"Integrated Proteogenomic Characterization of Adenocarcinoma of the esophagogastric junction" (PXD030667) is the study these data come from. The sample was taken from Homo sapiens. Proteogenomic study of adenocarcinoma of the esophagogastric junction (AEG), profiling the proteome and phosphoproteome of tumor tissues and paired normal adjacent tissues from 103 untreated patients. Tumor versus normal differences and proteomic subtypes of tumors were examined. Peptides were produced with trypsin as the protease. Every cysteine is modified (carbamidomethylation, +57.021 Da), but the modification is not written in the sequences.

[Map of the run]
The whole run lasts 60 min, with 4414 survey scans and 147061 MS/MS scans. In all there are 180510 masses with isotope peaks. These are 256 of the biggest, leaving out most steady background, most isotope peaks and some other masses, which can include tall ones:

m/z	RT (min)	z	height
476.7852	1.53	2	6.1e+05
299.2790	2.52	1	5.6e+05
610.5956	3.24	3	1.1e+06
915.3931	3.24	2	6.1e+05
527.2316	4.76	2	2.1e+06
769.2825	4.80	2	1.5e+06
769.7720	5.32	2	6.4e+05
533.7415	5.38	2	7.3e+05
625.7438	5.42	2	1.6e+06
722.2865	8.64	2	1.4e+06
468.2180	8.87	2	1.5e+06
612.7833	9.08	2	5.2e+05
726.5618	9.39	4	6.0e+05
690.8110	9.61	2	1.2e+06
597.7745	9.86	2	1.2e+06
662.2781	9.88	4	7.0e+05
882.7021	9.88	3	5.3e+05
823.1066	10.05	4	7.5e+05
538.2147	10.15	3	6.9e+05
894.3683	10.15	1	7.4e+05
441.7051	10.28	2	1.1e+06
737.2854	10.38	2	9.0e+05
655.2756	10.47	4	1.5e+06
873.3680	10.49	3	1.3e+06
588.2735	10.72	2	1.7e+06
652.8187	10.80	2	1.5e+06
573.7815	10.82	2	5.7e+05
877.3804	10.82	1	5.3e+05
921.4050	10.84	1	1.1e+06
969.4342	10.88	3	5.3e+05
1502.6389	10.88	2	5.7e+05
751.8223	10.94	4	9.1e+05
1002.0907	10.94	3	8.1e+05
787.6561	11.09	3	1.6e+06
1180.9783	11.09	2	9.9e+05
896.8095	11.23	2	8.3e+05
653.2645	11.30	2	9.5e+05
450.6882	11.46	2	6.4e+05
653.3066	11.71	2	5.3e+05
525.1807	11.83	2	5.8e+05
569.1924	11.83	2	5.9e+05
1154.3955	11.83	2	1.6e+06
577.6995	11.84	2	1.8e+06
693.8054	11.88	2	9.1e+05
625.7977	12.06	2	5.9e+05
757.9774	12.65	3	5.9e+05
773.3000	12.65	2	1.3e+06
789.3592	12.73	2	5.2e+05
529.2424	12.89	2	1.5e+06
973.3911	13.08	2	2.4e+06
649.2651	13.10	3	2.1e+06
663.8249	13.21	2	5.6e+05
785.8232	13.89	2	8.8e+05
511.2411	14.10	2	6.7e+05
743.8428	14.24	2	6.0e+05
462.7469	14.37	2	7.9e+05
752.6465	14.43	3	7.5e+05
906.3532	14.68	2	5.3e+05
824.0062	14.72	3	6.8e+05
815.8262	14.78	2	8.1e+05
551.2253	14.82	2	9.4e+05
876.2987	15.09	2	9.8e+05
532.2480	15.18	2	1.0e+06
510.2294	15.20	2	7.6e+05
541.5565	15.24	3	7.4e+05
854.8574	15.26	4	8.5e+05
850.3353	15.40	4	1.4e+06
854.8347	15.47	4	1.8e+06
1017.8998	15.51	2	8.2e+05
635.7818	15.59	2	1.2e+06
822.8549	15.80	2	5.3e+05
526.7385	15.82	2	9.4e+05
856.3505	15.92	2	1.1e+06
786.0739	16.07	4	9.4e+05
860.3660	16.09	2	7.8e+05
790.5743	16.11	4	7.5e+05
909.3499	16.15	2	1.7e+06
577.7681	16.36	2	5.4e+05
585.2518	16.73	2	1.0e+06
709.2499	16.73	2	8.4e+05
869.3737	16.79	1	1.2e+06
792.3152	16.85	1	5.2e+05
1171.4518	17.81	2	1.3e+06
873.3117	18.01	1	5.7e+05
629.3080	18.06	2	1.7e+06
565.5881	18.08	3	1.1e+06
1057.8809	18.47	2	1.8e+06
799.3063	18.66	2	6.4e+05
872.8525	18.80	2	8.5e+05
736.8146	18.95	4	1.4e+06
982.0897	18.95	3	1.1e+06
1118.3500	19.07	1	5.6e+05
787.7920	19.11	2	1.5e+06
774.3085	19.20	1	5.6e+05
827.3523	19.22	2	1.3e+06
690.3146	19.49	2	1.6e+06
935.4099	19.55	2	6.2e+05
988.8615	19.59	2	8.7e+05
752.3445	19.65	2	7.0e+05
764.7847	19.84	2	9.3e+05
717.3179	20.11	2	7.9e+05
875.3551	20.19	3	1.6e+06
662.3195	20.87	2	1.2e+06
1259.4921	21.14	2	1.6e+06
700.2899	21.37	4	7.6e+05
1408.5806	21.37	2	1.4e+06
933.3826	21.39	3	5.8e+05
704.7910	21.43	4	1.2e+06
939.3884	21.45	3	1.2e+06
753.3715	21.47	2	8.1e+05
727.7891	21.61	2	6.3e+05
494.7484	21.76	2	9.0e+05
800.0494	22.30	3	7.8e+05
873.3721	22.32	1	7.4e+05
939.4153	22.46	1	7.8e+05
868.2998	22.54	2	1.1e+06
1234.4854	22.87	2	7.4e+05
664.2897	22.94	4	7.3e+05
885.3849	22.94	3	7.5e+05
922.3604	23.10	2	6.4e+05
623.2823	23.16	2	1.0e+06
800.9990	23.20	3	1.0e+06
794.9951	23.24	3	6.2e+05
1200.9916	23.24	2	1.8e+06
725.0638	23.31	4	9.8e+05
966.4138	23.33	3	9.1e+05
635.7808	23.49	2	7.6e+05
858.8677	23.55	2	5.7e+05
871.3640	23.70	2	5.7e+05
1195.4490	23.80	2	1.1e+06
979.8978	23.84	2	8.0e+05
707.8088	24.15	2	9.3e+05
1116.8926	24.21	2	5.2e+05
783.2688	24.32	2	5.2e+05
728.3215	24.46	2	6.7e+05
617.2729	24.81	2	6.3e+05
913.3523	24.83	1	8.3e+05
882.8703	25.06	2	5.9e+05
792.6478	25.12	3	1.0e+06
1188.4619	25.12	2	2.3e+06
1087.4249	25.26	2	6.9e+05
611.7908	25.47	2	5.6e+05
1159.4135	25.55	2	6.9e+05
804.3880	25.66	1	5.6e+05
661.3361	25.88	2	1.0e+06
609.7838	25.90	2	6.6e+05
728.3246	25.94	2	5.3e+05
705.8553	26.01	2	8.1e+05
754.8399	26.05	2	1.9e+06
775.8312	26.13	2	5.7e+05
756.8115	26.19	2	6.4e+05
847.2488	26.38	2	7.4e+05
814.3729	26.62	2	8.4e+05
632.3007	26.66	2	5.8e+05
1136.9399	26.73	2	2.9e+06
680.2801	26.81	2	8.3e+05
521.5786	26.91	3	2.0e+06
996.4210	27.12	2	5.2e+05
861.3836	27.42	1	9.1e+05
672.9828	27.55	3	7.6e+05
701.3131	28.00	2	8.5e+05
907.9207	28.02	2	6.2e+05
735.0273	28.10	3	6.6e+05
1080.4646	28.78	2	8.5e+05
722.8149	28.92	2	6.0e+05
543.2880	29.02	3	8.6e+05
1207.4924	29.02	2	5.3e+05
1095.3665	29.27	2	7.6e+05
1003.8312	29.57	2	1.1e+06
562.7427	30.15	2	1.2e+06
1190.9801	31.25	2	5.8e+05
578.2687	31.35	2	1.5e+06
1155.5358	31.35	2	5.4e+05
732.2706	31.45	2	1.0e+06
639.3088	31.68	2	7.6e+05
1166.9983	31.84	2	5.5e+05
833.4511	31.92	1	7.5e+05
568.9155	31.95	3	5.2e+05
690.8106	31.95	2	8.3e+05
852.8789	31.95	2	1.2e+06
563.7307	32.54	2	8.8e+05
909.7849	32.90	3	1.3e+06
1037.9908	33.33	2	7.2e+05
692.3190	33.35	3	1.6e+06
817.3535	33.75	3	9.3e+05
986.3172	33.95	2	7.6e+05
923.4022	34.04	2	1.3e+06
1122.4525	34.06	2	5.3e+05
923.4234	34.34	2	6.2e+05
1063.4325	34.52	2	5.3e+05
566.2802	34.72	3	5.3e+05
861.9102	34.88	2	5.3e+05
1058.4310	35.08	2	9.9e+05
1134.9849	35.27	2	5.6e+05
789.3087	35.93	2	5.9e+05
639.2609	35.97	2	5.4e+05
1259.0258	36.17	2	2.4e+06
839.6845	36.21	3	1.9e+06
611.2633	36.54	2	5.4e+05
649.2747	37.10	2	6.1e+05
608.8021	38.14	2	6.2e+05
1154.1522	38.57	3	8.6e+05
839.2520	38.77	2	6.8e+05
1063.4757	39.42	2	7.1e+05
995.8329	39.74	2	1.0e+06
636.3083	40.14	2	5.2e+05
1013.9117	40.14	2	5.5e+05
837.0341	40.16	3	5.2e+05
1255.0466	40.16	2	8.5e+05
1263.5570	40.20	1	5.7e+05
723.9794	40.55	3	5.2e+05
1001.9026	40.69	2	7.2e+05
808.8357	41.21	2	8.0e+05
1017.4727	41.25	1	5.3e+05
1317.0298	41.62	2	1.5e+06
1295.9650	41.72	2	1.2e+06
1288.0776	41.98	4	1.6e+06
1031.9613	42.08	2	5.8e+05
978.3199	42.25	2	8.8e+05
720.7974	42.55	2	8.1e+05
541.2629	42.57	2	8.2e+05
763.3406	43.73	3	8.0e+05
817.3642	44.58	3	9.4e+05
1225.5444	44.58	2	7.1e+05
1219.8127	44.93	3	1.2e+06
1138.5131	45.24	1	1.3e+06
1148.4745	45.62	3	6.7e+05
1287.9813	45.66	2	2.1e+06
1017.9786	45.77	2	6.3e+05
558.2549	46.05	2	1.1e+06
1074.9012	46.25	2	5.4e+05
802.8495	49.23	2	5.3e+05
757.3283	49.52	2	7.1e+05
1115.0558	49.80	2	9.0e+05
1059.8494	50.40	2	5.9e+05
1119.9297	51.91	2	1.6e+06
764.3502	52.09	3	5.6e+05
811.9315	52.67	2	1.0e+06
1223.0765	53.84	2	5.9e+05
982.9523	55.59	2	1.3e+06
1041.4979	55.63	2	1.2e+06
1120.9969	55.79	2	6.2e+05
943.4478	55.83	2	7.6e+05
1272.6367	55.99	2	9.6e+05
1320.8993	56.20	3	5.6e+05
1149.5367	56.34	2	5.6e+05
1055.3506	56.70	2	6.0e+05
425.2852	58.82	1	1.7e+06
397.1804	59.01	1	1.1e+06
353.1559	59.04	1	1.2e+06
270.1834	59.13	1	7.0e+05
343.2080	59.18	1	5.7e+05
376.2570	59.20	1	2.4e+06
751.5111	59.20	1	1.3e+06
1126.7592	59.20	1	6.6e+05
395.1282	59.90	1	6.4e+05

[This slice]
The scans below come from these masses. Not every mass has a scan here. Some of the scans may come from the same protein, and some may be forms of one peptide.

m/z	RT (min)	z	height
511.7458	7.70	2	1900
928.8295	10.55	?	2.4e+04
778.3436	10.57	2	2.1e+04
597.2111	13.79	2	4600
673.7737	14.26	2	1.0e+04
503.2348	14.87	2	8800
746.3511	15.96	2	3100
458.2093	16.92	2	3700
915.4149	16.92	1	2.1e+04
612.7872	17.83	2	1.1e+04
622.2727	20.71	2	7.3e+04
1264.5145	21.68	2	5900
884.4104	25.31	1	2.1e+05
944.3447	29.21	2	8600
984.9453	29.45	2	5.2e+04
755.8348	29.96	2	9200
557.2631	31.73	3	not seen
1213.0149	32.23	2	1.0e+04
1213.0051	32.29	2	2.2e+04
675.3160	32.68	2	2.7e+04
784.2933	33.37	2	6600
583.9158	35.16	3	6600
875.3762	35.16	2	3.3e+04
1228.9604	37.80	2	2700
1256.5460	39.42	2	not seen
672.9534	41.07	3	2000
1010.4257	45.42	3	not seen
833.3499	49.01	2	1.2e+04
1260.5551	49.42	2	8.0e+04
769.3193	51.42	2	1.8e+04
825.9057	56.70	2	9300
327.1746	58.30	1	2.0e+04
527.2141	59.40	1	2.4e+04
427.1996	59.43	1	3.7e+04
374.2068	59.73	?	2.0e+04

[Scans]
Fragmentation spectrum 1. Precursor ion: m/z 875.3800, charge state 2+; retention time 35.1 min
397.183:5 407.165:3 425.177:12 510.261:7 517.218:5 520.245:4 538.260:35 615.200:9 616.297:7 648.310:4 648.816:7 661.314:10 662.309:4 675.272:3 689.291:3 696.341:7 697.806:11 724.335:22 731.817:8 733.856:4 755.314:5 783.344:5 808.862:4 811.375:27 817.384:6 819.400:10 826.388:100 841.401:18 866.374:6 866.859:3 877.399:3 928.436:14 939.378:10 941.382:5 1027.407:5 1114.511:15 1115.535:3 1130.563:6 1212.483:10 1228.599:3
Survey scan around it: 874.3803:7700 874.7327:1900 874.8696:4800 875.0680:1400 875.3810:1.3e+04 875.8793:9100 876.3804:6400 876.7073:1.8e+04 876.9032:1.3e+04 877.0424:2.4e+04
Assignment: GETHLWSPQVS(ph)EDGK
Estimated probability: 0.99
What each peak is: 615.200: y5 | 939.378: y8 +PQV | 1212.483: y10 +WS | 731.817: y12(2+) +HL | 425.177: b4 | 538.260: b5 +L | 724.335: b6 +W | 811.375: b7 +S | 517.218: y5-H3PO4 | 616.297: y6-H3PO4 | 841.401: y8-H3PO4 | 928.436: y9-H3PO4 | 1114.511: y10-H3PO4 | 407.165: b4-H2O | 520.245: b5-H2O | 397.183: b7-H2O(2+) | 510.261: a5 | 696.341: a6 | 826.388: prec-H3PO4(2+) | 866.374: prec-H2O(2+) | 866.859: prec-NH3(2+)

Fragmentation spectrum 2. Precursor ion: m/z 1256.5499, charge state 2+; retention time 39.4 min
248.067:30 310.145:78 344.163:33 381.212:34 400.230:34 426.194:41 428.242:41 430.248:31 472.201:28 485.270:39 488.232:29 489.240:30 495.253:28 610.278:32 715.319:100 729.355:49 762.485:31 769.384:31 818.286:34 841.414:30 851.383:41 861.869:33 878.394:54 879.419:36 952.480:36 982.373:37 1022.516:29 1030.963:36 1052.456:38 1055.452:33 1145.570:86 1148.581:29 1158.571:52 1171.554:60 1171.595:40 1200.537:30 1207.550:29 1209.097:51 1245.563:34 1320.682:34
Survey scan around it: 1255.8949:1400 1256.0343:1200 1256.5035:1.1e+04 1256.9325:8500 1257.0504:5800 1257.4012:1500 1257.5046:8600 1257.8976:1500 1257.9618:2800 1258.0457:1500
Assignment: EVQDKDYPLT(ph)PPPS(ph)PTVDEPK
Estimated probability: 0.55
Other candidates: EVQDKDYPLT(ph)PPPSPT(ph)VDEPK 0.35
Localization is not certain.
What each peak is (first sequence): 488.232: y4 | 472.201: b4 | 715.319: b6 +KD | 878.394: b7 +Y | 1145.570: y11-H3PO4 | 1171.554: b10-H3PO4 | 1207.550: prec-H3PO4(2+)

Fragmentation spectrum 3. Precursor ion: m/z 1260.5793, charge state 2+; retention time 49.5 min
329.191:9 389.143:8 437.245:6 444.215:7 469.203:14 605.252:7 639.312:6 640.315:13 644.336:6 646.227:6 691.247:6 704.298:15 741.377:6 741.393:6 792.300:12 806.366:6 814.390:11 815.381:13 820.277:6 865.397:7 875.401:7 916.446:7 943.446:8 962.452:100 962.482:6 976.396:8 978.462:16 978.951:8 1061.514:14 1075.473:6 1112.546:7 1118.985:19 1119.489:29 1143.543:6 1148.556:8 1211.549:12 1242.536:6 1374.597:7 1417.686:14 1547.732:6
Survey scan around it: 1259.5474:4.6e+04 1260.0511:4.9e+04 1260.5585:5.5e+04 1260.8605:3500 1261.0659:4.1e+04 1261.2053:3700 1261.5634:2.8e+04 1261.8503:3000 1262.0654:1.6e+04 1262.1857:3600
Assignment: GLIPSS(ph)PQNEPTASVPPESDVYR
Estimated probability: 0.70
Other candidates: GLIPS(ph)SPQNEPTASVPPESDVYR 0.20
Localization is not certain.
What each peak is (first sequence): 437.245: y3 +VYR | 639.312: y5 +SD | 865.397: y7 +PE | 962.452: y8 +P | 1061.514: y9 +V | 1148.556: y10 +S | 1417.686: y13 +PTA | 943.446: y17(2+) | 1118.985: y20(2+) +PSS(ph) | 469.203: internal PQNE | 1119.489: y20(2+) 13C

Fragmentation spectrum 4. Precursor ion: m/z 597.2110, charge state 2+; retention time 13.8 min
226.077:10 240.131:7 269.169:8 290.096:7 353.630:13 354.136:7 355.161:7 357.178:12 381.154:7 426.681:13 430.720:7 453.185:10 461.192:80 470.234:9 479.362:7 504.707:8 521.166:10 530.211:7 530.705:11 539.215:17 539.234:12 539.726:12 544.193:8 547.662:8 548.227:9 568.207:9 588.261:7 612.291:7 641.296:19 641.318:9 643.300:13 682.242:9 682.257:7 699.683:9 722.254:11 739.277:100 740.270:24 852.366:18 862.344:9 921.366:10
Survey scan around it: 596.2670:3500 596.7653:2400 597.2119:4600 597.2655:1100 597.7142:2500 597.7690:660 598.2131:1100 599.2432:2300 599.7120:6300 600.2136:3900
Assignment: SS(ph)SLGNS(ph)PER
Estimated probability: 0.40
Other candidates: SSS(ph)LGNS(ph)PER 0.30; S(ph)SSLGNS(ph)PER 0.30
Localization is not certain.
What each peak is (first sequence): 568.207: y4 | 682.257: y5 +N | 739.277: y6 +G | 852.366: y7 +L | 426.681: y7(2+) | 470.234: y4-H3PO4 | 641.296: y6-H3PO4 | 722.254: y6-NH3 | 921.366: y8-H2O | 461.192: y8-H2O(2+) | 504.707: y9-H3PO4(2+) | 357.178: b4-H3PO4 | 548.227: prec-H3PO4(2+)

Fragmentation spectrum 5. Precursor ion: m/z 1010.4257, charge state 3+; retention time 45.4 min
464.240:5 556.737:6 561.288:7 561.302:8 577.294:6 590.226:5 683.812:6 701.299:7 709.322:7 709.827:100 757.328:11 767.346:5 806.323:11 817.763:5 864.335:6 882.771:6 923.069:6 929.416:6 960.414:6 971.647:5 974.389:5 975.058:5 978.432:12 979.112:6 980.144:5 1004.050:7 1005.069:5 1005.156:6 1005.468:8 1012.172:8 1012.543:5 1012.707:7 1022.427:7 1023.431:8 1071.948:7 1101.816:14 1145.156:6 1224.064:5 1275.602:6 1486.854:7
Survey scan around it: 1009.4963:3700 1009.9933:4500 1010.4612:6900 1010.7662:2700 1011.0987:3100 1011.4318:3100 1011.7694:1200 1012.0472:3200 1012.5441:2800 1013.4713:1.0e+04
Assignment: YPASATSSPCPDS(ph)PLPPLSTCGESSVER
Estimated probability: 0.35
Other candidates: YPASATSS(ph)PCPDSPLPPLSTCGESSVER 0.10
Localization is not certain.
What each peak is (first sequence): 577.294: y5 | 709.827: y13(2+) | 1022.427: b10 | 590.226: internal PDS(ph)PL | 1023.431: b10 13C

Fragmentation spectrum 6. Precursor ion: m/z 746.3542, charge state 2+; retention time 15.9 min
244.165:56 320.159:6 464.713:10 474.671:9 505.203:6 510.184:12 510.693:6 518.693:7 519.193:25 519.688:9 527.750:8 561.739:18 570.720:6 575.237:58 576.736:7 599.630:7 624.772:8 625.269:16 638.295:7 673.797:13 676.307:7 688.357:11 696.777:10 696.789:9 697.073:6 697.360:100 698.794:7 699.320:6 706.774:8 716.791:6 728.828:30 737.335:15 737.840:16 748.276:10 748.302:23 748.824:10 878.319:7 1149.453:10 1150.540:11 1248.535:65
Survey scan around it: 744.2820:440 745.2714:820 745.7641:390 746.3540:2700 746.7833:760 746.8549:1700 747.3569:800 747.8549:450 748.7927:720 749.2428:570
Assignment: HRNS(ph)SSESAIVPK
Estimated probability: 0.35
Other candidates: HRNSS(ph)SESAIVPK 0.30; HRNSSS(ph)ESAIVPK 0.20
Localization is not certain.
What each peak is (first sequence): 244.165: y2 +PK | 878.319: b7 | 518.693: b9(2+) +SA | 575.237: b10(2+) +I | 1248.535: b11 +V | 624.772: b11(2+) | 510.184: b9-NH3(2+) | 697.360: prec-H3PO4(2+) | 737.840: prec-NH3(2+)

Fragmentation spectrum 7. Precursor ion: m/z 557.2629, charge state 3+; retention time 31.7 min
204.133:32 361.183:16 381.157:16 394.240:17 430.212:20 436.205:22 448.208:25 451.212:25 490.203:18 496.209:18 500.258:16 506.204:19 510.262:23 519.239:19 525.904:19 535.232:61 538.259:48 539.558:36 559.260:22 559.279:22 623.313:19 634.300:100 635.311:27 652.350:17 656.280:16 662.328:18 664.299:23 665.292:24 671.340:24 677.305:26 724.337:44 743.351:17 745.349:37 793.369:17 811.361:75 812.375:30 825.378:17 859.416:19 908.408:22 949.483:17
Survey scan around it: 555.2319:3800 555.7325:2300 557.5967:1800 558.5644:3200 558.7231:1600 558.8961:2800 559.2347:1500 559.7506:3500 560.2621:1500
Against scan 1, the neutral mass is about 79.98 Da lighter. Recurring here: scan 1's b5, b6 and b7. Moved by the same mass: scan 1's y5 to 535.232, y8 to 859.416.
Assignment: GETHLWSPQVSEDGK
Estimated probability: 0.99
What each peak is: 204.133: y2 +GK | 448.208: y4 +ED | 535.232: y5 +S | 634.300: y6 +V | 859.416: y8 +PQ | 430.212: y8(2+) | 623.313: y11(2+) +LWS | 538.259: b5 | 724.337: b6 +W | 811.361: b7 +S | 908.408: b8 +P | 745.349: y7-NH3 | 793.369: b7-H2O | 559.279: b10-H2O(2+) | 510.262: a5 | 656.280: internal PQVSED

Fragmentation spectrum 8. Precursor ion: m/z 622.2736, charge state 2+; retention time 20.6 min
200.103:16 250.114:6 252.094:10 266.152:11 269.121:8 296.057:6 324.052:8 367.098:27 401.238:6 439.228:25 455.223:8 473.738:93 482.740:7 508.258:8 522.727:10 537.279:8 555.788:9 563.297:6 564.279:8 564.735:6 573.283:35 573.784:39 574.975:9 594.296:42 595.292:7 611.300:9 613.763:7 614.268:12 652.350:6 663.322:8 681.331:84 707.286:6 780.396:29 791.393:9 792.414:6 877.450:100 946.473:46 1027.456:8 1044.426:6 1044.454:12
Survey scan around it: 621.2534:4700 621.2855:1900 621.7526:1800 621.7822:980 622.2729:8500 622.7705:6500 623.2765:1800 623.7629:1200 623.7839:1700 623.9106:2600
Assignment: AQS(ph)PVSGPNVAH
Estimated probability: 0.99
What each peak is: 537.279: y5 | 594.296: y6 +G | 681.331: y7 +S | 780.396: y8 +V | 877.450: y9 +P | 439.228: y9(2+) | 1044.454: y10 +S(ph) | 522.727: y10(2+) | 200.103: b2 +AQ | 367.098: b3 +S(ph) | 663.322: y7-H2O | 946.473: y10-H3PO4 | 473.738: y10-H3PO4(2+) | 269.121: b3-H3PO4 | 573.283: prec-H3PO4(2+) | 613.763: prec-NH3(2+) | 573.784: prec-H3PO4(2+) 13C

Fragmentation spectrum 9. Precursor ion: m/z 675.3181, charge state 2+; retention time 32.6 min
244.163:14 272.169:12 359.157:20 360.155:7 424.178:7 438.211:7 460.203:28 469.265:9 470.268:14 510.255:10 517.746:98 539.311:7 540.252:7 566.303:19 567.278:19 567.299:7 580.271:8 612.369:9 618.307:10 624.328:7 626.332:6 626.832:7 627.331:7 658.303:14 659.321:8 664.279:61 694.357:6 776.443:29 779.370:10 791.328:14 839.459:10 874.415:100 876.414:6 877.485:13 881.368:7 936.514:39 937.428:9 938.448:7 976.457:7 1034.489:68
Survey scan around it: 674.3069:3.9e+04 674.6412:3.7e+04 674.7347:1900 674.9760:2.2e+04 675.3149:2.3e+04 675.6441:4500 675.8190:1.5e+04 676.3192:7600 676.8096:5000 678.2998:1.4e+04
Assignment: ESVPSAS(ph)PTGIPK
Estimated probability: 0.95
What each peak is: 244.163: y2 +PK | 612.369: y6 | 779.370: y7 +S(ph) | 937.428: y9 +SA | 1034.489: y10 +P | 517.746: y10(2+) | 567.278: y11(2+) +V | 839.459: y9-H3PO4 | 936.514: y10-H3PO4 | 626.332: prec-H3PO4(2+) | 626.832: prec-H3PO4(2+) 13C | 627.331: prec-H3PO4(2+) 13C2

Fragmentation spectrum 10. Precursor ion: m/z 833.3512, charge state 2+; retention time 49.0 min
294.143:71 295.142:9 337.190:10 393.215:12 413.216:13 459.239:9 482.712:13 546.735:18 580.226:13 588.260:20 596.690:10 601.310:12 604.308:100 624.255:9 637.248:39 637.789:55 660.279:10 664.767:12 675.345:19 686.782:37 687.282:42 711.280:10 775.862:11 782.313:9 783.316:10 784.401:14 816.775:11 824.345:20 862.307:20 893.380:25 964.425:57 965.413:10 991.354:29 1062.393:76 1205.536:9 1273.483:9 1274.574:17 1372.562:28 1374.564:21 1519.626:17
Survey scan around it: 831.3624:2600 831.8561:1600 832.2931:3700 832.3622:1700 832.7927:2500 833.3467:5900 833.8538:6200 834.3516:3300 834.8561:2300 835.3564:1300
Assignment: S(ph)LPSHMEEAPNVFQ
Estimated probability: 0.70
Other candidates: SLPS(ph)HMEEAPNVFQ 0.30
Localization is not certain.
What each peak is (first sequence): 294.143: y2 +FQ | 393.215: y3 +V | 604.308: y5 +PN | 675.345: y6 +A | 862.307: b7 | 991.354: b8 +E | 1062.393: b9 +A | 580.226: b10(2+) +P | 1273.483: b11 +N | 637.248: b11(2+) | 1372.562: b12 +V | 686.782: b12(2+) | 1519.626: b13 +F | 893.380: b8-H3PO4 | 964.425: b9-H3PO4 | 482.712: b9-H3PO4(2+) | 588.260: b11-H3PO4(2+) | 1274.574: b12-H3PO4 | 637.789: b12-H3PO4(2+) | 824.345: prec-H2O(2+) | 687.282: b12(2+) 13C

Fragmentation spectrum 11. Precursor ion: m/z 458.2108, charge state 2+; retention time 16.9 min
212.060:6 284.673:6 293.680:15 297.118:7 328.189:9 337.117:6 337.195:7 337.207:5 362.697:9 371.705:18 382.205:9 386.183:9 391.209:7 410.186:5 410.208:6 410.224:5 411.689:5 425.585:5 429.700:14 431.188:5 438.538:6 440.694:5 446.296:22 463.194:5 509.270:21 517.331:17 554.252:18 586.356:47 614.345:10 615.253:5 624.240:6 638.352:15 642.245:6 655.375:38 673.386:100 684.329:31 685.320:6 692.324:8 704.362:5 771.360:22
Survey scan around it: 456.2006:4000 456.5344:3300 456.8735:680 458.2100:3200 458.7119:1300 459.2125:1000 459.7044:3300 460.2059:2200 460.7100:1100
Assignment: GSSS(ph)ASIVK
Estimated probability: 0.98
What each peak is: 446.296: y4 | 517.331: y5 +A | 684.329: y6 +S(ph) | 771.360: y7 +S | 386.183: y7(2+) | 429.700: y8(2+) +S | 586.356: y6-H3PO4 | 293.680: y6-H3PO4(2+) | 673.386: y7-H3PO4 | 337.195: y7-H3PO4(2+)

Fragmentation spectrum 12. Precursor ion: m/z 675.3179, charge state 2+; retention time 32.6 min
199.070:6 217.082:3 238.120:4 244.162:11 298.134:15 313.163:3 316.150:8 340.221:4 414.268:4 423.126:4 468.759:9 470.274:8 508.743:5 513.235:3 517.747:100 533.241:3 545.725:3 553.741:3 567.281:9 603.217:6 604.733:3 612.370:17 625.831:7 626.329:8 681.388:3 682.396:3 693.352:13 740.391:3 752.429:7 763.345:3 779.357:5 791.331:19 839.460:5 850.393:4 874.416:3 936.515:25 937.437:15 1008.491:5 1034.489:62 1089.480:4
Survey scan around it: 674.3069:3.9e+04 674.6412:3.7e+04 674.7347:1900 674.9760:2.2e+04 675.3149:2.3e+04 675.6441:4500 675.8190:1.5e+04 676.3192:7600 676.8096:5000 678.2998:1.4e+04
Same precursor as scan 9 and at about the same time. Shared peaks include that scan's y2, y6, y7, y9, y10, y10(2+) and y11(2+).
Assignment: ESVPSAS(ph)PTGIPK
Estimated probability: 0.99
What each peak is: 244.162: y2 +PK | 414.268: y4 +GI | 612.370: y6 +PT | 779.357: y7 +S(ph) | 850.393: y8 +A | 937.437: y9 +S | 1034.489: y10 +P | 517.747: y10(2+) | 567.281: y11(2+) +V | 217.082: b2 +ES | 316.150: b3 +V | 340.221: y3-NH3 | 681.388: y7-H3PO4 | 752.429: y8-H3PO4 | 839.460: y9-H3PO4 | 936.515: y10-H3PO4 | 468.759: y10-H3PO4(2+) | 508.743: y10-H2O(2+) | 199.070: b2-H2O | 298.134: b3-H2O | 1008.491: b11-H3PO4 | 626.329: prec-H3PO4(2+) | 423.126: internal PSAS(ph)

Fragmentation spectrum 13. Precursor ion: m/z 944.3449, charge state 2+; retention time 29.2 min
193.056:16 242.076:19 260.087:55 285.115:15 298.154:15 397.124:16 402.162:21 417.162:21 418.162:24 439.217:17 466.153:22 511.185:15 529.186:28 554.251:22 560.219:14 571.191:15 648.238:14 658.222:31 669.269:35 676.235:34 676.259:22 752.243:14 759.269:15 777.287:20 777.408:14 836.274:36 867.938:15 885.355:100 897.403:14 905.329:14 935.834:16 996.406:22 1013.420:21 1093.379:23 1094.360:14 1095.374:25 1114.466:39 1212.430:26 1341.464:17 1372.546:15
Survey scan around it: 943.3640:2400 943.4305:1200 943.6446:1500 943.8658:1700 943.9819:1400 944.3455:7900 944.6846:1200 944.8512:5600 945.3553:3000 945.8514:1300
Assignment: DGSASEETQFS(ph)DDEYK
Estimated probability: 0.99
What each peak is: 439.217: y3 +EYK | 554.251: y4 +D | 669.269: y5 +D | 836.274: y6 +S(ph) | 1212.430: y9 +TQF | 1341.464: y10 +E | 260.087: b3 +DGS | 418.162: b5 +AS | 676.235: b7 +EE | 777.287: b8 +T | 885.355: y7-H3PO4 | 1013.420: y8-H3PO4 | 1093.379: y8-H2O | 1094.360: y8-NH3 | 1114.466: y9-H3PO4 | 1372.546: y11-H3PO4 | 242.076: b3-H2O | 529.186: b6-H2O | 658.222: b7-H2O | 759.269: b8-H2O | 935.834: prec-NH3(2+) | 417.162: internal ASEE

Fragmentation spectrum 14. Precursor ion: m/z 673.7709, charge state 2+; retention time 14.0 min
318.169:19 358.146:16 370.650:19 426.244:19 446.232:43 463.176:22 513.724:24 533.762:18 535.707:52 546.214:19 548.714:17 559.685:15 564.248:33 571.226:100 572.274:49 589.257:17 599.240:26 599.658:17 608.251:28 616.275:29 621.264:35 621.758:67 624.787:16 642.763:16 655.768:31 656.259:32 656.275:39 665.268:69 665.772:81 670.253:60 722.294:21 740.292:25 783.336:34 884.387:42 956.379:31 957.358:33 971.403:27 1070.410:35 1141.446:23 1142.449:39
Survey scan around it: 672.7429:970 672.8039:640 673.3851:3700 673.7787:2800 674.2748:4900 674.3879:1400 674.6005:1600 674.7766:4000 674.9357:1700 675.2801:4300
Assignment: NSSSSTIGS(ph)PSSR
Estimated probability: 0.90
What each peak is: 446.232: y4 | 670.253: y6 +GS(ph) | 783.336: y7 +I | 884.387: y8 +T | 971.403: y9 +S | 463.176: b5 | 572.274: y6-H3PO4 | 608.251: y12-NH3(2+) | 546.214: b6-H2O | 624.787: prec-H3PO4(2+) | 665.268: prec-NH3(2+) | 665.772: prec-NH3(2+) 13C

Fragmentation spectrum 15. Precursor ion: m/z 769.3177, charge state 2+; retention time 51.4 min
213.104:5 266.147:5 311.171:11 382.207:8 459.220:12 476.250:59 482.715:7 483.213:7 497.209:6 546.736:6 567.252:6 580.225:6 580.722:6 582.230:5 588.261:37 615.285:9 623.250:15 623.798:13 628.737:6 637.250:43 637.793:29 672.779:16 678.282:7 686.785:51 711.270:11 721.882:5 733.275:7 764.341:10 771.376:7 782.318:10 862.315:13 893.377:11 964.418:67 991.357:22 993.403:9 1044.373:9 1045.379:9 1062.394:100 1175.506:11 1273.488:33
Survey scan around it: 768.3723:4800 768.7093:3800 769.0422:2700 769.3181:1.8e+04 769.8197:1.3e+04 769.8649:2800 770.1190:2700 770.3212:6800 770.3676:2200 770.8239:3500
Assignment: SLPS(ph)HMEEAPNVF
Estimated probability: 0.60
Other candidates: S(ph)LPSHMEEAPNVF 0.35
Localization is not certain.
What each peak is (first sequence): 476.250: y4 | 733.275: b6 | 862.315: b7 +E | 991.357: b8 +E | 1062.394: b9 +A | 580.225: b10(2+) +P | 1273.488: b11 +N | 637.250: b11(2+) | 686.785: b12(2+) +V | 459.220: y4-NH3 | 764.341: b7-H3PO4 | 893.377: b8-H3PO4 | 964.418: b9-H3PO4 | 482.715: b9-H3PO4(2+) | 1175.506: b11-H3PO4 | 588.261: b11-H3PO4(2+) | 628.737: b11-NH3(2+) | 637.793: b12-H3PO4(2+) | 311.171: internal PNV | 382.207: internal APNV | 483.213: b9-H3PO4(2+) 13C | 580.722: b10(2+) 13C

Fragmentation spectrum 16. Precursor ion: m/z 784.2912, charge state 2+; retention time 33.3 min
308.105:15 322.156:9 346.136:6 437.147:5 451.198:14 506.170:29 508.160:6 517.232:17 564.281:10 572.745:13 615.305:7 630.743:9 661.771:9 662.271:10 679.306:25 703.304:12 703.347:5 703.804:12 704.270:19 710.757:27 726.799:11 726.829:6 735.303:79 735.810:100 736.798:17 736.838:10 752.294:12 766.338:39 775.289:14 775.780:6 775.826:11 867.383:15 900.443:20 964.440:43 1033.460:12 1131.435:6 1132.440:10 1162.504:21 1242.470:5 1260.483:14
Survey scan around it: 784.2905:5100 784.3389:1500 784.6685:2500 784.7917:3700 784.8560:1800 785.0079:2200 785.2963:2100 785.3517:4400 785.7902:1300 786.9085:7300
Assignment: FCES(ph)PTSDLEM(ox)R
Estimated probability: 0.99
What each peak is: 322.156: y2 +M(ox)R | 451.198: y3 +E | 564.281: y4 +L | 679.306: y5 +D | 766.338: y6 +S | 867.383: y7 +T | 964.440: y8 +P | 1131.435: y9 +S(ph) | 1260.483: y10 +E | 630.743: y10(2+) | 710.757: y11(2+) +C | 308.105: b2 +FC | 437.147: b3 +E | 615.305: y5-CH4SO | 900.443: y8-CH4SO | 1033.460: y9-H3PO4 | 517.232: y9-H3PO4(2+) | 1162.504: y10-H3PO4 | 1242.470: y10-H2O | 661.771: y11-H3PO4(2+) | 506.170: b4-H3PO4 | 704.270: b6-H3PO4 | 735.303: prec-H3PO4(2+) | 752.294: prec-CH4SO(2+) | 775.289: prec-H2O(2+) | 775.780: prec-NH3(2+) | 662.271: y11-H3PO4(2+) 13C | 735.810: prec-H3PO4(2+) 13C

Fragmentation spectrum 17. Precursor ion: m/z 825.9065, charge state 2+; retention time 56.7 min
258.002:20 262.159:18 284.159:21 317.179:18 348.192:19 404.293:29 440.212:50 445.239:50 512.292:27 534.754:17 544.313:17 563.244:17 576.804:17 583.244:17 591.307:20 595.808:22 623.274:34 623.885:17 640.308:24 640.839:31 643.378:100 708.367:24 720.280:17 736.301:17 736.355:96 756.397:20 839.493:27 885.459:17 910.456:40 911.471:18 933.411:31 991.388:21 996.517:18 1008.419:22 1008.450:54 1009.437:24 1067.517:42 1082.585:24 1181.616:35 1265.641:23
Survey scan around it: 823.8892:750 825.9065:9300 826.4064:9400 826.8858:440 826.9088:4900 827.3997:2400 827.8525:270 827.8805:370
Assignment: VVPSFLPVDQGGS(ph)LVG
Estimated probability: 0.90
What each peak is: 1008.450: y10 | 643.378: b6 | 839.493: b8 +PV | 1082.585: b10 +DQ | 910.456: y10-H3PO4 | 512.292: b5-H2O | 1265.641: b13-H3PO4 | 284.159: internal VPS | 348.192: internal SFL | 440.212: internal PVDQ

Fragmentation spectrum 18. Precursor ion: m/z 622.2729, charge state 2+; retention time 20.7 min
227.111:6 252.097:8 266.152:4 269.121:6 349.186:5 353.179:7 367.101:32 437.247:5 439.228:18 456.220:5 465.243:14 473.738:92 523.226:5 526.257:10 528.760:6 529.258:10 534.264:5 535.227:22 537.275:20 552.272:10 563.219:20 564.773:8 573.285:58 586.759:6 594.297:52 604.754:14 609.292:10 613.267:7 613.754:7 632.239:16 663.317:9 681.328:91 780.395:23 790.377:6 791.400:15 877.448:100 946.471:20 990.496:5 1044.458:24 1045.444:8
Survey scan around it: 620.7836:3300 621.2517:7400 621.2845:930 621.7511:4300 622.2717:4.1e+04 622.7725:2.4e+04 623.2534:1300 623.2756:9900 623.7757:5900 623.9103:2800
The same precursor as scan 8 and at about the same time. Shared peaks include that scan's b3, y5, y6, y7, y8, y9 and y9(2+).
Assignment: AQS(ph)PVSGPNVAH
Estimated probability: 0.99
What each peak is: 227.111: y2 +AH | 537.275: y5 +PNV | 594.297: y6 +G | 681.328: y7 +S | 780.395: y8 +V | 877.448: y9 +P | 439.228: y9(2+) | 586.759: y11(2+) +QS(ph) | 367.101: b3 +AQS(ph) | 563.219: b5 +PV | 663.317: y7-H2O | 946.471: y10-H3PO4 | 473.738: y10-H3PO4(2+) | 269.121: b3-H3PO4 | 465.243: b5-H3PO4 | 552.272: b6-H3PO4 | 632.239: b6-H2O | 609.292: b7-H3PO4 | 990.496: b11-H3PO4 | 535.227: a5 | 573.285: prec-H3PO4(2+) | 613.267: prec-H2O(2+)

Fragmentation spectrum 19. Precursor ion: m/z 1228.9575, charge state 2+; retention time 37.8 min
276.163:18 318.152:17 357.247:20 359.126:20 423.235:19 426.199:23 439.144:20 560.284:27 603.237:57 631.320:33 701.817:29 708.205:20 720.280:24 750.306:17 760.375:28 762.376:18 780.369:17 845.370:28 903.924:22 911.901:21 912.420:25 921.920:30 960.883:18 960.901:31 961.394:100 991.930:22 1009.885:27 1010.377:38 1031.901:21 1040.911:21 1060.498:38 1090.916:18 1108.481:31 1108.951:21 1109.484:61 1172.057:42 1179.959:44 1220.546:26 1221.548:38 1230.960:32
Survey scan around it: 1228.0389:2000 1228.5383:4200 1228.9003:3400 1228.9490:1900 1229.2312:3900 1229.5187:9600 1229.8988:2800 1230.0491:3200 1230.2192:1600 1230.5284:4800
Assignment: MFCPPSGSGS(ph)ANS(ph)QEEAHFTR
Estimated probability: 0.40
Other candidates: MFCPPSGS(ph)GSANS(ph)QEEAHFTR 0.30; MFCPPS(ph)GSGSANS(ph)QEEAHFTR 0.10; MFCPPSGS(ph)GS(ph)ANSQEEAHFTR 0.05
Localization is not certain.
What each peak is (first sequence): 276.163: y2 +TR | 423.235: y3 +F | 560.284: y4 +H | 631.320: y5 +A | 760.375: y6 +E | 1009.885: y18(2+) | 439.144: b3 +MFC | 720.280: b6 +PPS | 960.901: y18-H3PO4(2+) | 1040.911: y19-H3PO4(2+) | 1179.959: prec-H3PO4(2+) | 426.199: internal PPSGS

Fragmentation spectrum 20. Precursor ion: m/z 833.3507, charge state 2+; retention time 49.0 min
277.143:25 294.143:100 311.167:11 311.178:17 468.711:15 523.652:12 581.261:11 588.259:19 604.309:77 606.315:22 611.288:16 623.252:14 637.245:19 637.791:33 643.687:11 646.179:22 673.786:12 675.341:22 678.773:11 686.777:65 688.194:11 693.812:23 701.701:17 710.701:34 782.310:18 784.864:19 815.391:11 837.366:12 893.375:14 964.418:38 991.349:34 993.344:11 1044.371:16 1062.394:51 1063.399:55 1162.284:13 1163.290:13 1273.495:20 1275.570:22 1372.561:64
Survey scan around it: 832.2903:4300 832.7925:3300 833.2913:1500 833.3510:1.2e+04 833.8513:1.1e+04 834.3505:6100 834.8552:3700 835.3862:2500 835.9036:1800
Assignment: S(ph)LPSHMEEAPNVFQ
Estimated probability: 0.40
Other candidates: SLPS(ph)HMEEAPNVFQ 0.40
Localization is not certain.
What each peak is (first sequence): 294.143: y2 +FQ | 604.309: y5 +PNV | 675.341: y6 +A | 991.349: b8 | 1062.394: b9 +A | 1273.495: b11 +PN | 637.245: b11(2+) | 1372.561: b12 +V | 686.777: b12(2+) | 893.375: b8-H3PO4 | 964.418: b9-H3PO4 | 1044.371: b9-H2O | 588.259: b11-H3PO4(2+) | 637.791: b12-H3PO4(2+) | 311.167: internal PNV | 1063.399: b9 13C

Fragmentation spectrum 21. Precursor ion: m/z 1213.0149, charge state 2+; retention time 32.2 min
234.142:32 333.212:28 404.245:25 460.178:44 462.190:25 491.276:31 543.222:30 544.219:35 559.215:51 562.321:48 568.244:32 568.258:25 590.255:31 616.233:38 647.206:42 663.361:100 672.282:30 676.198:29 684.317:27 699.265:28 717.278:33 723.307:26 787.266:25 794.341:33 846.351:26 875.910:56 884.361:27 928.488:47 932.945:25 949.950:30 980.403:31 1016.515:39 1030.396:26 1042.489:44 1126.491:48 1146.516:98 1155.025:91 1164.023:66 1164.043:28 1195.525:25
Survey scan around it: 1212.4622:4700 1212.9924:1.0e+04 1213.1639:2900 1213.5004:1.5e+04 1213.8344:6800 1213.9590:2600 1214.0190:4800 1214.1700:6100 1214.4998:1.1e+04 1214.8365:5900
Assignment: S(ph)SSADFGTFNTSQSHQTASAVSK
Estimated probability: 0.65
Other candidates: SSSADFGTFNTSQS(ph)HQTASAVSK 0.10; SSS(ph)ADFGTFNTSQSHQTASAVSK 0.05; SS(ph)SADFGTFNTSQSHQTASAVSK 0.05
Localization is not certain.
What each peak is (first sequence): 234.142: y2 +SK | 333.212: y3 +V | 404.245: y4 +A | 491.276: y5 +S | 562.321: y6 +A | 663.361: y7 +T | 928.488: y9 +HQ | 875.910: y17(2+) | 1042.489: y20(2+) +ADF | 1164.023: prec-H3PO4(2+)

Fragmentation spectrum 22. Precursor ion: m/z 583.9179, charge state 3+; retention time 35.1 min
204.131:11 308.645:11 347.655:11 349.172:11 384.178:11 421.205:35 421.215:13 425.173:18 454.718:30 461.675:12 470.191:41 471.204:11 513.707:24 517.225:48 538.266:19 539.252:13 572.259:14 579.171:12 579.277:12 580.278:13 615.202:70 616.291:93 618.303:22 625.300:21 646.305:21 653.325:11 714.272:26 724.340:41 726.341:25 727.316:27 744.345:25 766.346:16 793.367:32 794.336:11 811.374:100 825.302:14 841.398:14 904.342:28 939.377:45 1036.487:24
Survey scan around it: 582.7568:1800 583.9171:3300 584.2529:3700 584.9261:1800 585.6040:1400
Same neutral mass as scan 1, in a different charge state and at about the same time. The peaks in common include that scan's b4, b5, b6, b7, y5 and y8.
Assignment: GETHLWSPQVS(ph)EDGK
Estimated probability: 0.99
What each peak is: 204.131: y2 +GK | 615.202: y5 +S(ph)ED | 714.272: y6 +V | 939.377: y8 +PQ | 470.191: y8(2+) | 513.707: y9(2+) +S | 425.173: b4 | 538.266: b5 +L | 724.340: b6 +W | 811.374: b7 +S | 454.718: b8(2+) +P | 1036.487: b9 +Q | 517.225: y5-H3PO4 | 616.291: y6-H3PO4 | 308.645: y6-H3PO4(2+) | 744.345: y7-H3PO4 | 825.302: y7-NH3 | 841.398: y8-H3PO4 | 421.205: y8-H3PO4(2+) | 461.675: y8-NH3(2+) | 793.367: b7-H2O

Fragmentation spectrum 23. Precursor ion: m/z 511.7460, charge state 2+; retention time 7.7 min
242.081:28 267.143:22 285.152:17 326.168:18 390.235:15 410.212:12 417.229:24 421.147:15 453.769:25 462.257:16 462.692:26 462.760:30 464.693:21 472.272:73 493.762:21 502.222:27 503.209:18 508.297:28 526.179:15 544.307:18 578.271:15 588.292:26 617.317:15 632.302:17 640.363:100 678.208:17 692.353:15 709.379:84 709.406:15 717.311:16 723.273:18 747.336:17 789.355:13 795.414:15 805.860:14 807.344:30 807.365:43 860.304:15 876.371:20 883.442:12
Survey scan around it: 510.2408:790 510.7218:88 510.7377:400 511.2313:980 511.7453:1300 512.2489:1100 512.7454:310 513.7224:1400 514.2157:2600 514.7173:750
Assignment: SKS(ph)PAPVEK
Estimated probability: 0.98
What each peak is: 472.272: y4 | 640.363: y6 +PA | 807.365: y7 +S(ph) | 747.336: b7 | 876.371: b8 +E | 709.379: y7-H3PO4 | 789.355: y7-H2O | 285.152: b3-H3PO4 | 462.760: prec-H3PO4(2+) | 326.168: internal PVE

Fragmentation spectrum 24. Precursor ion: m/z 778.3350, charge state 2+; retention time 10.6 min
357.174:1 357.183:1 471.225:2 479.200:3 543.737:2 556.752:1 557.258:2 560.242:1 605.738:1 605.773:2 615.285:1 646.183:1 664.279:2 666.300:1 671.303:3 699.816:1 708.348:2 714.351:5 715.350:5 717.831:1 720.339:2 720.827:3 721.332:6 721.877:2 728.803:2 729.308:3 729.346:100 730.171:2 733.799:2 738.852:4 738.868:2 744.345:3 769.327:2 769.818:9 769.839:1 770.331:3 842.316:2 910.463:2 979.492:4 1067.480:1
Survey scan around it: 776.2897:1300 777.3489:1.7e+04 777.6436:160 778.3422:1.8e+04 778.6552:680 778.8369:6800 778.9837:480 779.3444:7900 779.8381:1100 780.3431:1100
Assignment: VEQNSRPVS(ph)CSGR
Estimated probability: 0.95
What each peak is: 479.200: y4 | 842.316: y7 +PVS(ph) | 664.279: y11(2+) | 728.803: y12(2+) +E | 357.174: b3 +VEQ | 471.225: b4 +N | 714.351: b6 +SR | 910.463: b8 +PV | 744.345: y7-H3PO4 | 615.285: y11-H3PO4(2+) | 979.492: b9-H3PO4 | 729.346: prec-H3PO4(2+) | 769.327: prec-H2O(2+) | 769.818: prec-NH3(2+) | 729.308: y12(2+) 13C

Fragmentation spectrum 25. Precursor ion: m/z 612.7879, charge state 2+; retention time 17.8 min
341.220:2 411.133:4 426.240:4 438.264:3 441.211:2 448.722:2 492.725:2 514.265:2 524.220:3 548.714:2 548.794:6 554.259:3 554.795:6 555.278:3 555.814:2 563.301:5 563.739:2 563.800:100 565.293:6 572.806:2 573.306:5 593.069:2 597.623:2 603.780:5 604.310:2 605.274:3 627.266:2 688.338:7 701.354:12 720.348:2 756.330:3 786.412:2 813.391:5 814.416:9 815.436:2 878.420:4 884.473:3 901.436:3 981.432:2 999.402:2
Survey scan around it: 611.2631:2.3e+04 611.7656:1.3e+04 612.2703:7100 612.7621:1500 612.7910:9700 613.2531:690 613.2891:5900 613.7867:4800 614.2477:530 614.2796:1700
Assignment: RSS(ph)LPVSNER
Estimated probability: 0.70
Other candidates: RS(ph)SLPVSNER 0.25
Localization is not certain.
What each peak is (first sequence): 604.310: y5 | 701.354: y6 +P | 981.432: y8 +S(ph)L | 411.133: b3 +RSS(ph) | 524.220: b4 +L | 720.348: b6 +PV | 426.240: b4-H3PO4 | 563.800: prec-H3PO4(2+) | 603.780: prec-H2O(2+)

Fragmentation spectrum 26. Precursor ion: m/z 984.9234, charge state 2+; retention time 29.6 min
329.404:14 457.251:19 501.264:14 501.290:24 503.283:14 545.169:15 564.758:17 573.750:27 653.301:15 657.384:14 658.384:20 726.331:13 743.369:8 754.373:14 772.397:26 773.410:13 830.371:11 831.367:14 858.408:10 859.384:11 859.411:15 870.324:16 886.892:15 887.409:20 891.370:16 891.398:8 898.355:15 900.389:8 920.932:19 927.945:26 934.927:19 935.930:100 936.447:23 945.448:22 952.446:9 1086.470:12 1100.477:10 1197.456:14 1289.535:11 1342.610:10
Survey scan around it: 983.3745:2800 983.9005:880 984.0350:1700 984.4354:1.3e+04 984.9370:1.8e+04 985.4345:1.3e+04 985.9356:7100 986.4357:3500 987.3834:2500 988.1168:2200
Assignment: VLQGMVDDGS(ph)DDRPAGTR
Estimated probability: 0.90
What each peak is: 657.384: y6 | 858.408: b8 | 1197.456: b11 +GS(ph)D | 564.758: y11-H3PO4(2+) | 1342.610: y13-H3PO4

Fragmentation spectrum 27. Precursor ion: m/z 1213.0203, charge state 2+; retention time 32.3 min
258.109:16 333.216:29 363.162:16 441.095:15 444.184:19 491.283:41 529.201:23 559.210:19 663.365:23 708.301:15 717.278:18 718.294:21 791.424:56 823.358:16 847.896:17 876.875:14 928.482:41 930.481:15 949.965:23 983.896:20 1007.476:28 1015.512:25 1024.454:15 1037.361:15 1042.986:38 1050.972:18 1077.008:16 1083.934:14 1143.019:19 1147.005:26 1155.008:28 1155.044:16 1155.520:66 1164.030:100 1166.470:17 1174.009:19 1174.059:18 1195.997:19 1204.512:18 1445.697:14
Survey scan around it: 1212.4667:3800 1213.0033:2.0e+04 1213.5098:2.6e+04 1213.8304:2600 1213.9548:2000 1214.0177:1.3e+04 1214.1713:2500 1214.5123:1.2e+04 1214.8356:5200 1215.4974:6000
Assignment: S(ph)SSADFGTFNTSQSHQTASAVSK
Estimated probability: 0.55
Other candidates: SSS(ph)ADFGTFNTSQSHQTASAVSK 0.20; SS(ph)SADFGTFNTSQSHQTASAVSK 0.10
Localization is not certain.
What each peak is (first sequence): 333.216: y3 +VSK | 491.283: y5 +SA | 663.365: y7 +TA | 791.424: y8 +Q | 928.482: y9 +H | 1015.512: y10 +S | 1445.697: y14 | 1164.030: prec-H3PO4(2+) | 1204.512: prec-NH3(2+)

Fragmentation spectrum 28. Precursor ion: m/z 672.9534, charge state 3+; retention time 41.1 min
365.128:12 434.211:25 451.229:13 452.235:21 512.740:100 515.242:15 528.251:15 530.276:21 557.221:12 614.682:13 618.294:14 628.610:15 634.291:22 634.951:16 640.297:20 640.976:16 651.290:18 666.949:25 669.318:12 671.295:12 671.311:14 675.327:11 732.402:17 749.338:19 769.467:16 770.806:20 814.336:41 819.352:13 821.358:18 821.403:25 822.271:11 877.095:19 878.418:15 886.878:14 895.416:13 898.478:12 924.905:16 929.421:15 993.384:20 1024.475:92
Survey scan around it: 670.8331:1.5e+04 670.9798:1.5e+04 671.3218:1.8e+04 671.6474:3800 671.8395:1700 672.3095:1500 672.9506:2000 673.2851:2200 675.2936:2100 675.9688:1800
Assignment: EKDDLS(ph)PQPLM(ox)TDFER
Estimated probability: 0.60
What each peak is: 451.229: y3 +FER | 814.336: y6 +M(ox)TD | 1024.475: y8 +PL | 512.740: y8(2+) | 993.384: b8 | 895.416: b8-H3PO4 | 640.297: prec-H3PO4(3+) | 666.949: prec-H2O(3+)

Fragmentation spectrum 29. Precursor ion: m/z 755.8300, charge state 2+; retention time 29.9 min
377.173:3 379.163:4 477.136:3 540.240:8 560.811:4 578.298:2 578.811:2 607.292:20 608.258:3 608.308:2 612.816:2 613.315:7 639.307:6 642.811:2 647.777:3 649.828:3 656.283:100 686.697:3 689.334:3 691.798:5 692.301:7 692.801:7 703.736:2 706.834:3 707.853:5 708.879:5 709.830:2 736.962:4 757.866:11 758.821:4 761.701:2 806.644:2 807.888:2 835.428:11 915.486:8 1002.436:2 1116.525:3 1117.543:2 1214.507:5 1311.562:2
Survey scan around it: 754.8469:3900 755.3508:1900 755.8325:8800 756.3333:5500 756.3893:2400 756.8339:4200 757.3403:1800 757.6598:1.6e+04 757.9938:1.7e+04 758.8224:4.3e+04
Assignment: GAAPPDS(ph)PVVYSDR
Estimated probability: 0.99
What each peak is: 377.173: y3 +SDR | 540.240: y4 +Y | 639.307: y5 +V | 835.428: y7 +PV | 1002.436: y8 +S(ph) | 1214.507: y10 +PD | 1311.562: y11 +P | 656.283: y11(2+) | 691.798: y12(2+) +A | 1116.525: y10-H3PO4 | 607.292: y11-H3PO4(2+) | 642.811: y12-H3PO4(2+) | 477.136: internal PPDS(ph) | 692.301: y12(2+) 13C | 692.801: y12(2+) 13C2

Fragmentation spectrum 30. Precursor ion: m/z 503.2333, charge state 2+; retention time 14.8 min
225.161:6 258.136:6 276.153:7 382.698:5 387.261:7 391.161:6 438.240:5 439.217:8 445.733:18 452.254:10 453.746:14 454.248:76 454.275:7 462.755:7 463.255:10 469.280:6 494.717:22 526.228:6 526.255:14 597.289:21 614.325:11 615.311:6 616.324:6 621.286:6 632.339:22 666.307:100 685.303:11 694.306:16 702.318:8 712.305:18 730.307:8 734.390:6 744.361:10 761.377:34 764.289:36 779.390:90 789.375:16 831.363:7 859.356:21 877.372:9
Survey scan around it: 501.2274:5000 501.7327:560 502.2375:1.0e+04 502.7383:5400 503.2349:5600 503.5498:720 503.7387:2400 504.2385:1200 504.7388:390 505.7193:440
Assignment: KLS(ph)ASYEK
Estimated probability: 0.98
What each peak is: 276.153: y2 +EK | 439.217: y3 +Y | 526.255: y4 +S | 597.289: y5 +A | 764.289: y6 +S(ph) | 877.372: y7 +L | 730.307: b6 | 859.356: b7 +E | 666.307: y6-H3PO4 | 779.390: y7-H3PO4 | 225.161: b2-NH3 | 469.280: b5-H3PO4 | 632.339: b6-H3PO4 | 712.305: b6-H2O | 761.377: b7-H3PO4 | 702.318: a6 | 831.363: a7 | 454.248: prec-H3PO4(2+) | 494.717: prec-NH3(2+)

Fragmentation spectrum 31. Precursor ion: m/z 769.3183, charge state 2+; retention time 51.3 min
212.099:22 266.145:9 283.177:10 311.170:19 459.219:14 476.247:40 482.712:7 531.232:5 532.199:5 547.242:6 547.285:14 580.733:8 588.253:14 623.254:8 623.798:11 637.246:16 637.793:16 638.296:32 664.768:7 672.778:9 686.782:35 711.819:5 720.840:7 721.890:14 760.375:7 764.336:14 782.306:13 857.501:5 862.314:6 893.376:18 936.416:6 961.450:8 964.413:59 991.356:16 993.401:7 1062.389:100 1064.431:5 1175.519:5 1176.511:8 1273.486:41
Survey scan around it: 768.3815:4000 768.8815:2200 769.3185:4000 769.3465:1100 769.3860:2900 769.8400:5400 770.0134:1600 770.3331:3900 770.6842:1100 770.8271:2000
Assignment: S(ph)LPSHMEEAPNVF
Estimated probability: 0.55
Other candidates: SLPS(ph)HMEEAPNVF 0.45
Localization is not certain.
What each peak is (first sequence): 476.247: y4 | 547.285: y5 +A | 936.416: y8 +MEE | 862.314: b7 | 991.356: b8 +E | 1062.389: b9 +A | 1273.486: b11 +PN | 637.246: b11(2+) | 686.782: b12(2+) +V | 459.219: y4-NH3 | 764.336: b7-H3PO4 | 893.376: b8-H3PO4 | 964.413: b9-H3PO4 | 482.712: b9-H3PO4(2+) | 531.232: b10-H3PO4(2+) | 1175.519: b11-H3PO4 | 588.253: b11-H3PO4(2+) | 637.793: b12-H3PO4(2+) | 311.170: internal PNV

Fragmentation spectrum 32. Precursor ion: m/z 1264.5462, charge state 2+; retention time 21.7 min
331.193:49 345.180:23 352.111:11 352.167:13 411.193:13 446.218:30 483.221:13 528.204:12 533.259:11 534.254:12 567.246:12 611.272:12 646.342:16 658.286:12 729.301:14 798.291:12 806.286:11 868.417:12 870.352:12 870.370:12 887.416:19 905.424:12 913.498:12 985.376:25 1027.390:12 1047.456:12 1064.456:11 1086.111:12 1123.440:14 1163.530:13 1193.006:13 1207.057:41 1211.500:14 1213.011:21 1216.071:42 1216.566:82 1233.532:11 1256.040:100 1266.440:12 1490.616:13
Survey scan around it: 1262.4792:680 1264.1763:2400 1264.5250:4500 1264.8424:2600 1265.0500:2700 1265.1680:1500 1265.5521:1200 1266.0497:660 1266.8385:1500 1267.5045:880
Assignment: QQEKPEGAETTAATTN(deam)GS(ph)LSDPSK
Estimated probability: 0.85
What each peak is: 331.193: y3 +PSK | 446.218: y4 +D | 533.259: y5 +S | 646.342: y6 +L | 870.352: y8 +GS(ph) | 985.376: y9 +N(deam) | 868.417: b8 | 887.416: y9-H3PO4 | 1256.040: prec-NH3(2+)

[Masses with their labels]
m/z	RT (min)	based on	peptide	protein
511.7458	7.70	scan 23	SKS(ph)PAPVEK	ZNF608
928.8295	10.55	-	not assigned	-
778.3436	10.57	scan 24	VEQNSRPVS(ph)CSGR	WASL
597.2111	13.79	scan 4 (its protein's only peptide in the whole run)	SS(ph)SLGNS(ph)PER (site uncertain)	ATAT1 (rests on one peptide)
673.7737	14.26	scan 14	NSSSSTIGS(ph)PSSR	VPS13D
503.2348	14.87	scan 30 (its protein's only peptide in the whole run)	KLS(ph)ASYEK	BTRC (rests on one peptide)
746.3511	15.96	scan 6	HRNS(ph)SSESAIVPK (site uncertain)	VPS13D
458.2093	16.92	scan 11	GSSS(ph)ASIVK	DSG2
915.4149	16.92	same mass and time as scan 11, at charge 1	GSSS(ph)ASIVK	DSG2
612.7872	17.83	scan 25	RSS(ph)LPVSNER (site uncertain)	VPS13D
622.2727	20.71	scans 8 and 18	AQS(ph)PVSGPNVAH	VPS13D
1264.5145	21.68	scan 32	QQEKPEGAETTAATTN(deam)GS(ph)LSDPSK	LMCD1
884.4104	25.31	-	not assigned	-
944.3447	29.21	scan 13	DGSASEETQFS(ph)DDEYK	VPS13D
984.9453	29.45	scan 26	VLQGMVDDGS(ph)DDRPAGTR	PDLIM3 (or a close relative)
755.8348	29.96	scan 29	GAAPPDS(ph)PVVYSDR	LMCD1
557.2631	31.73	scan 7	GETHLWSPQVSEDGK	PDLIM3 (or a close relative)
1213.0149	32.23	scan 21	S(ph)SSADFGTFNTSQSHQTASAVSK (site uncertain)	AGFG1
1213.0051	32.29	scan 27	S(ph)SSADFGTFNTSQSHQTASAVSK (site uncertain)	AGFG1
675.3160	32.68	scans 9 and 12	ESVPSAS(ph)PTGIPK	VPS13D
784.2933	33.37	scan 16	FCES(ph)PTSDLEM(ox)R	ZNF608
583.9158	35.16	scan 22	GETHLWSPQVS(ph)EDGK	PDLIM3 (or a close relative)
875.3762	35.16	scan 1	GETHLWSPQVS(ph)EDGK	PDLIM3 (or a close relative)
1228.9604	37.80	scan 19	MFCPPSGSGS(ph)ANS(ph)QEEAHFTR (site uncertain)	VPS13D
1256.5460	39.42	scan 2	EVQDKDYPLT(ph)PPPS(ph)PTVDEPK (site uncertain)	VPS13D
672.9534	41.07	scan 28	EKDDLS(ph)PQPLM(ox)TDFER (uncertain)	VPS13D, if the peptide is right
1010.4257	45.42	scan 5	YPASATSSPCPDS(ph)PLPPLSTCGESSVER (only a guess)	VPS13D, if the peptide is right
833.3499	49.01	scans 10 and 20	S(ph)LPSHMEEAPNVFQ (site uncertain)	VPS13D
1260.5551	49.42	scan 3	GLIPSS(ph)PQNEPTASVPPESDVYR (site uncertain)	PDLIM3
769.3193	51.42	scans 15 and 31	SLPS(ph)HMEEAPNVF (site uncertain)	VPS13D
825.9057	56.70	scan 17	VVPSFLPVDQGGS(ph)LVG	DSG2
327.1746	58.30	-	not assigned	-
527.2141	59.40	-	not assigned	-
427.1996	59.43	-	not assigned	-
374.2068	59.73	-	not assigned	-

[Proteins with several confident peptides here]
- Scans 1, 3, 7, 22 and 26: 3 peptides of Isoform 2 of PDZ and LIM domain protein 3 (PDLIM3, Q53GG5-2). These scans cover residues 83-97, 165-187 and 207-224 of its 316 residues. 2 of the peptides could also come from a close relative.
- Scans 2, 6, 8, 9, 10, 12, 13, 14, 15, 18, 19, 20, 25 and 31: 10 peptides of Intermembrane lipid transfer protein VPS13D (VPS13D, Q5THJ4). These scans cover residues 754-769, 1040-1051, 1452-1472, 1724-1737, 1752-1772, 2073-2085, 2431-2443, 2453-2462 and 3002-3014 of its 4388 residues. Scans 5 and 28 may belong here too.
- Scans 11 and 17: 2 peptides of Desmoglein-2 (DSG2, Q14126). These scans cover residues 668-683 and 698-706 of its 1118 residues.
- Scans 16 and 23: 2 peptides of Zinc finger protein 608 (ZNF608, Q9ULD9). These scans cover residues 418-429 and 1428-1436 of its 1512 residues.
- Scans 29 and 32: 2 peptides of LIM and cysteine-rich domains protein 1 (LMCD1, Q9NZU5). These scans cover residues 214-237 and 248-261 of its 365 residues.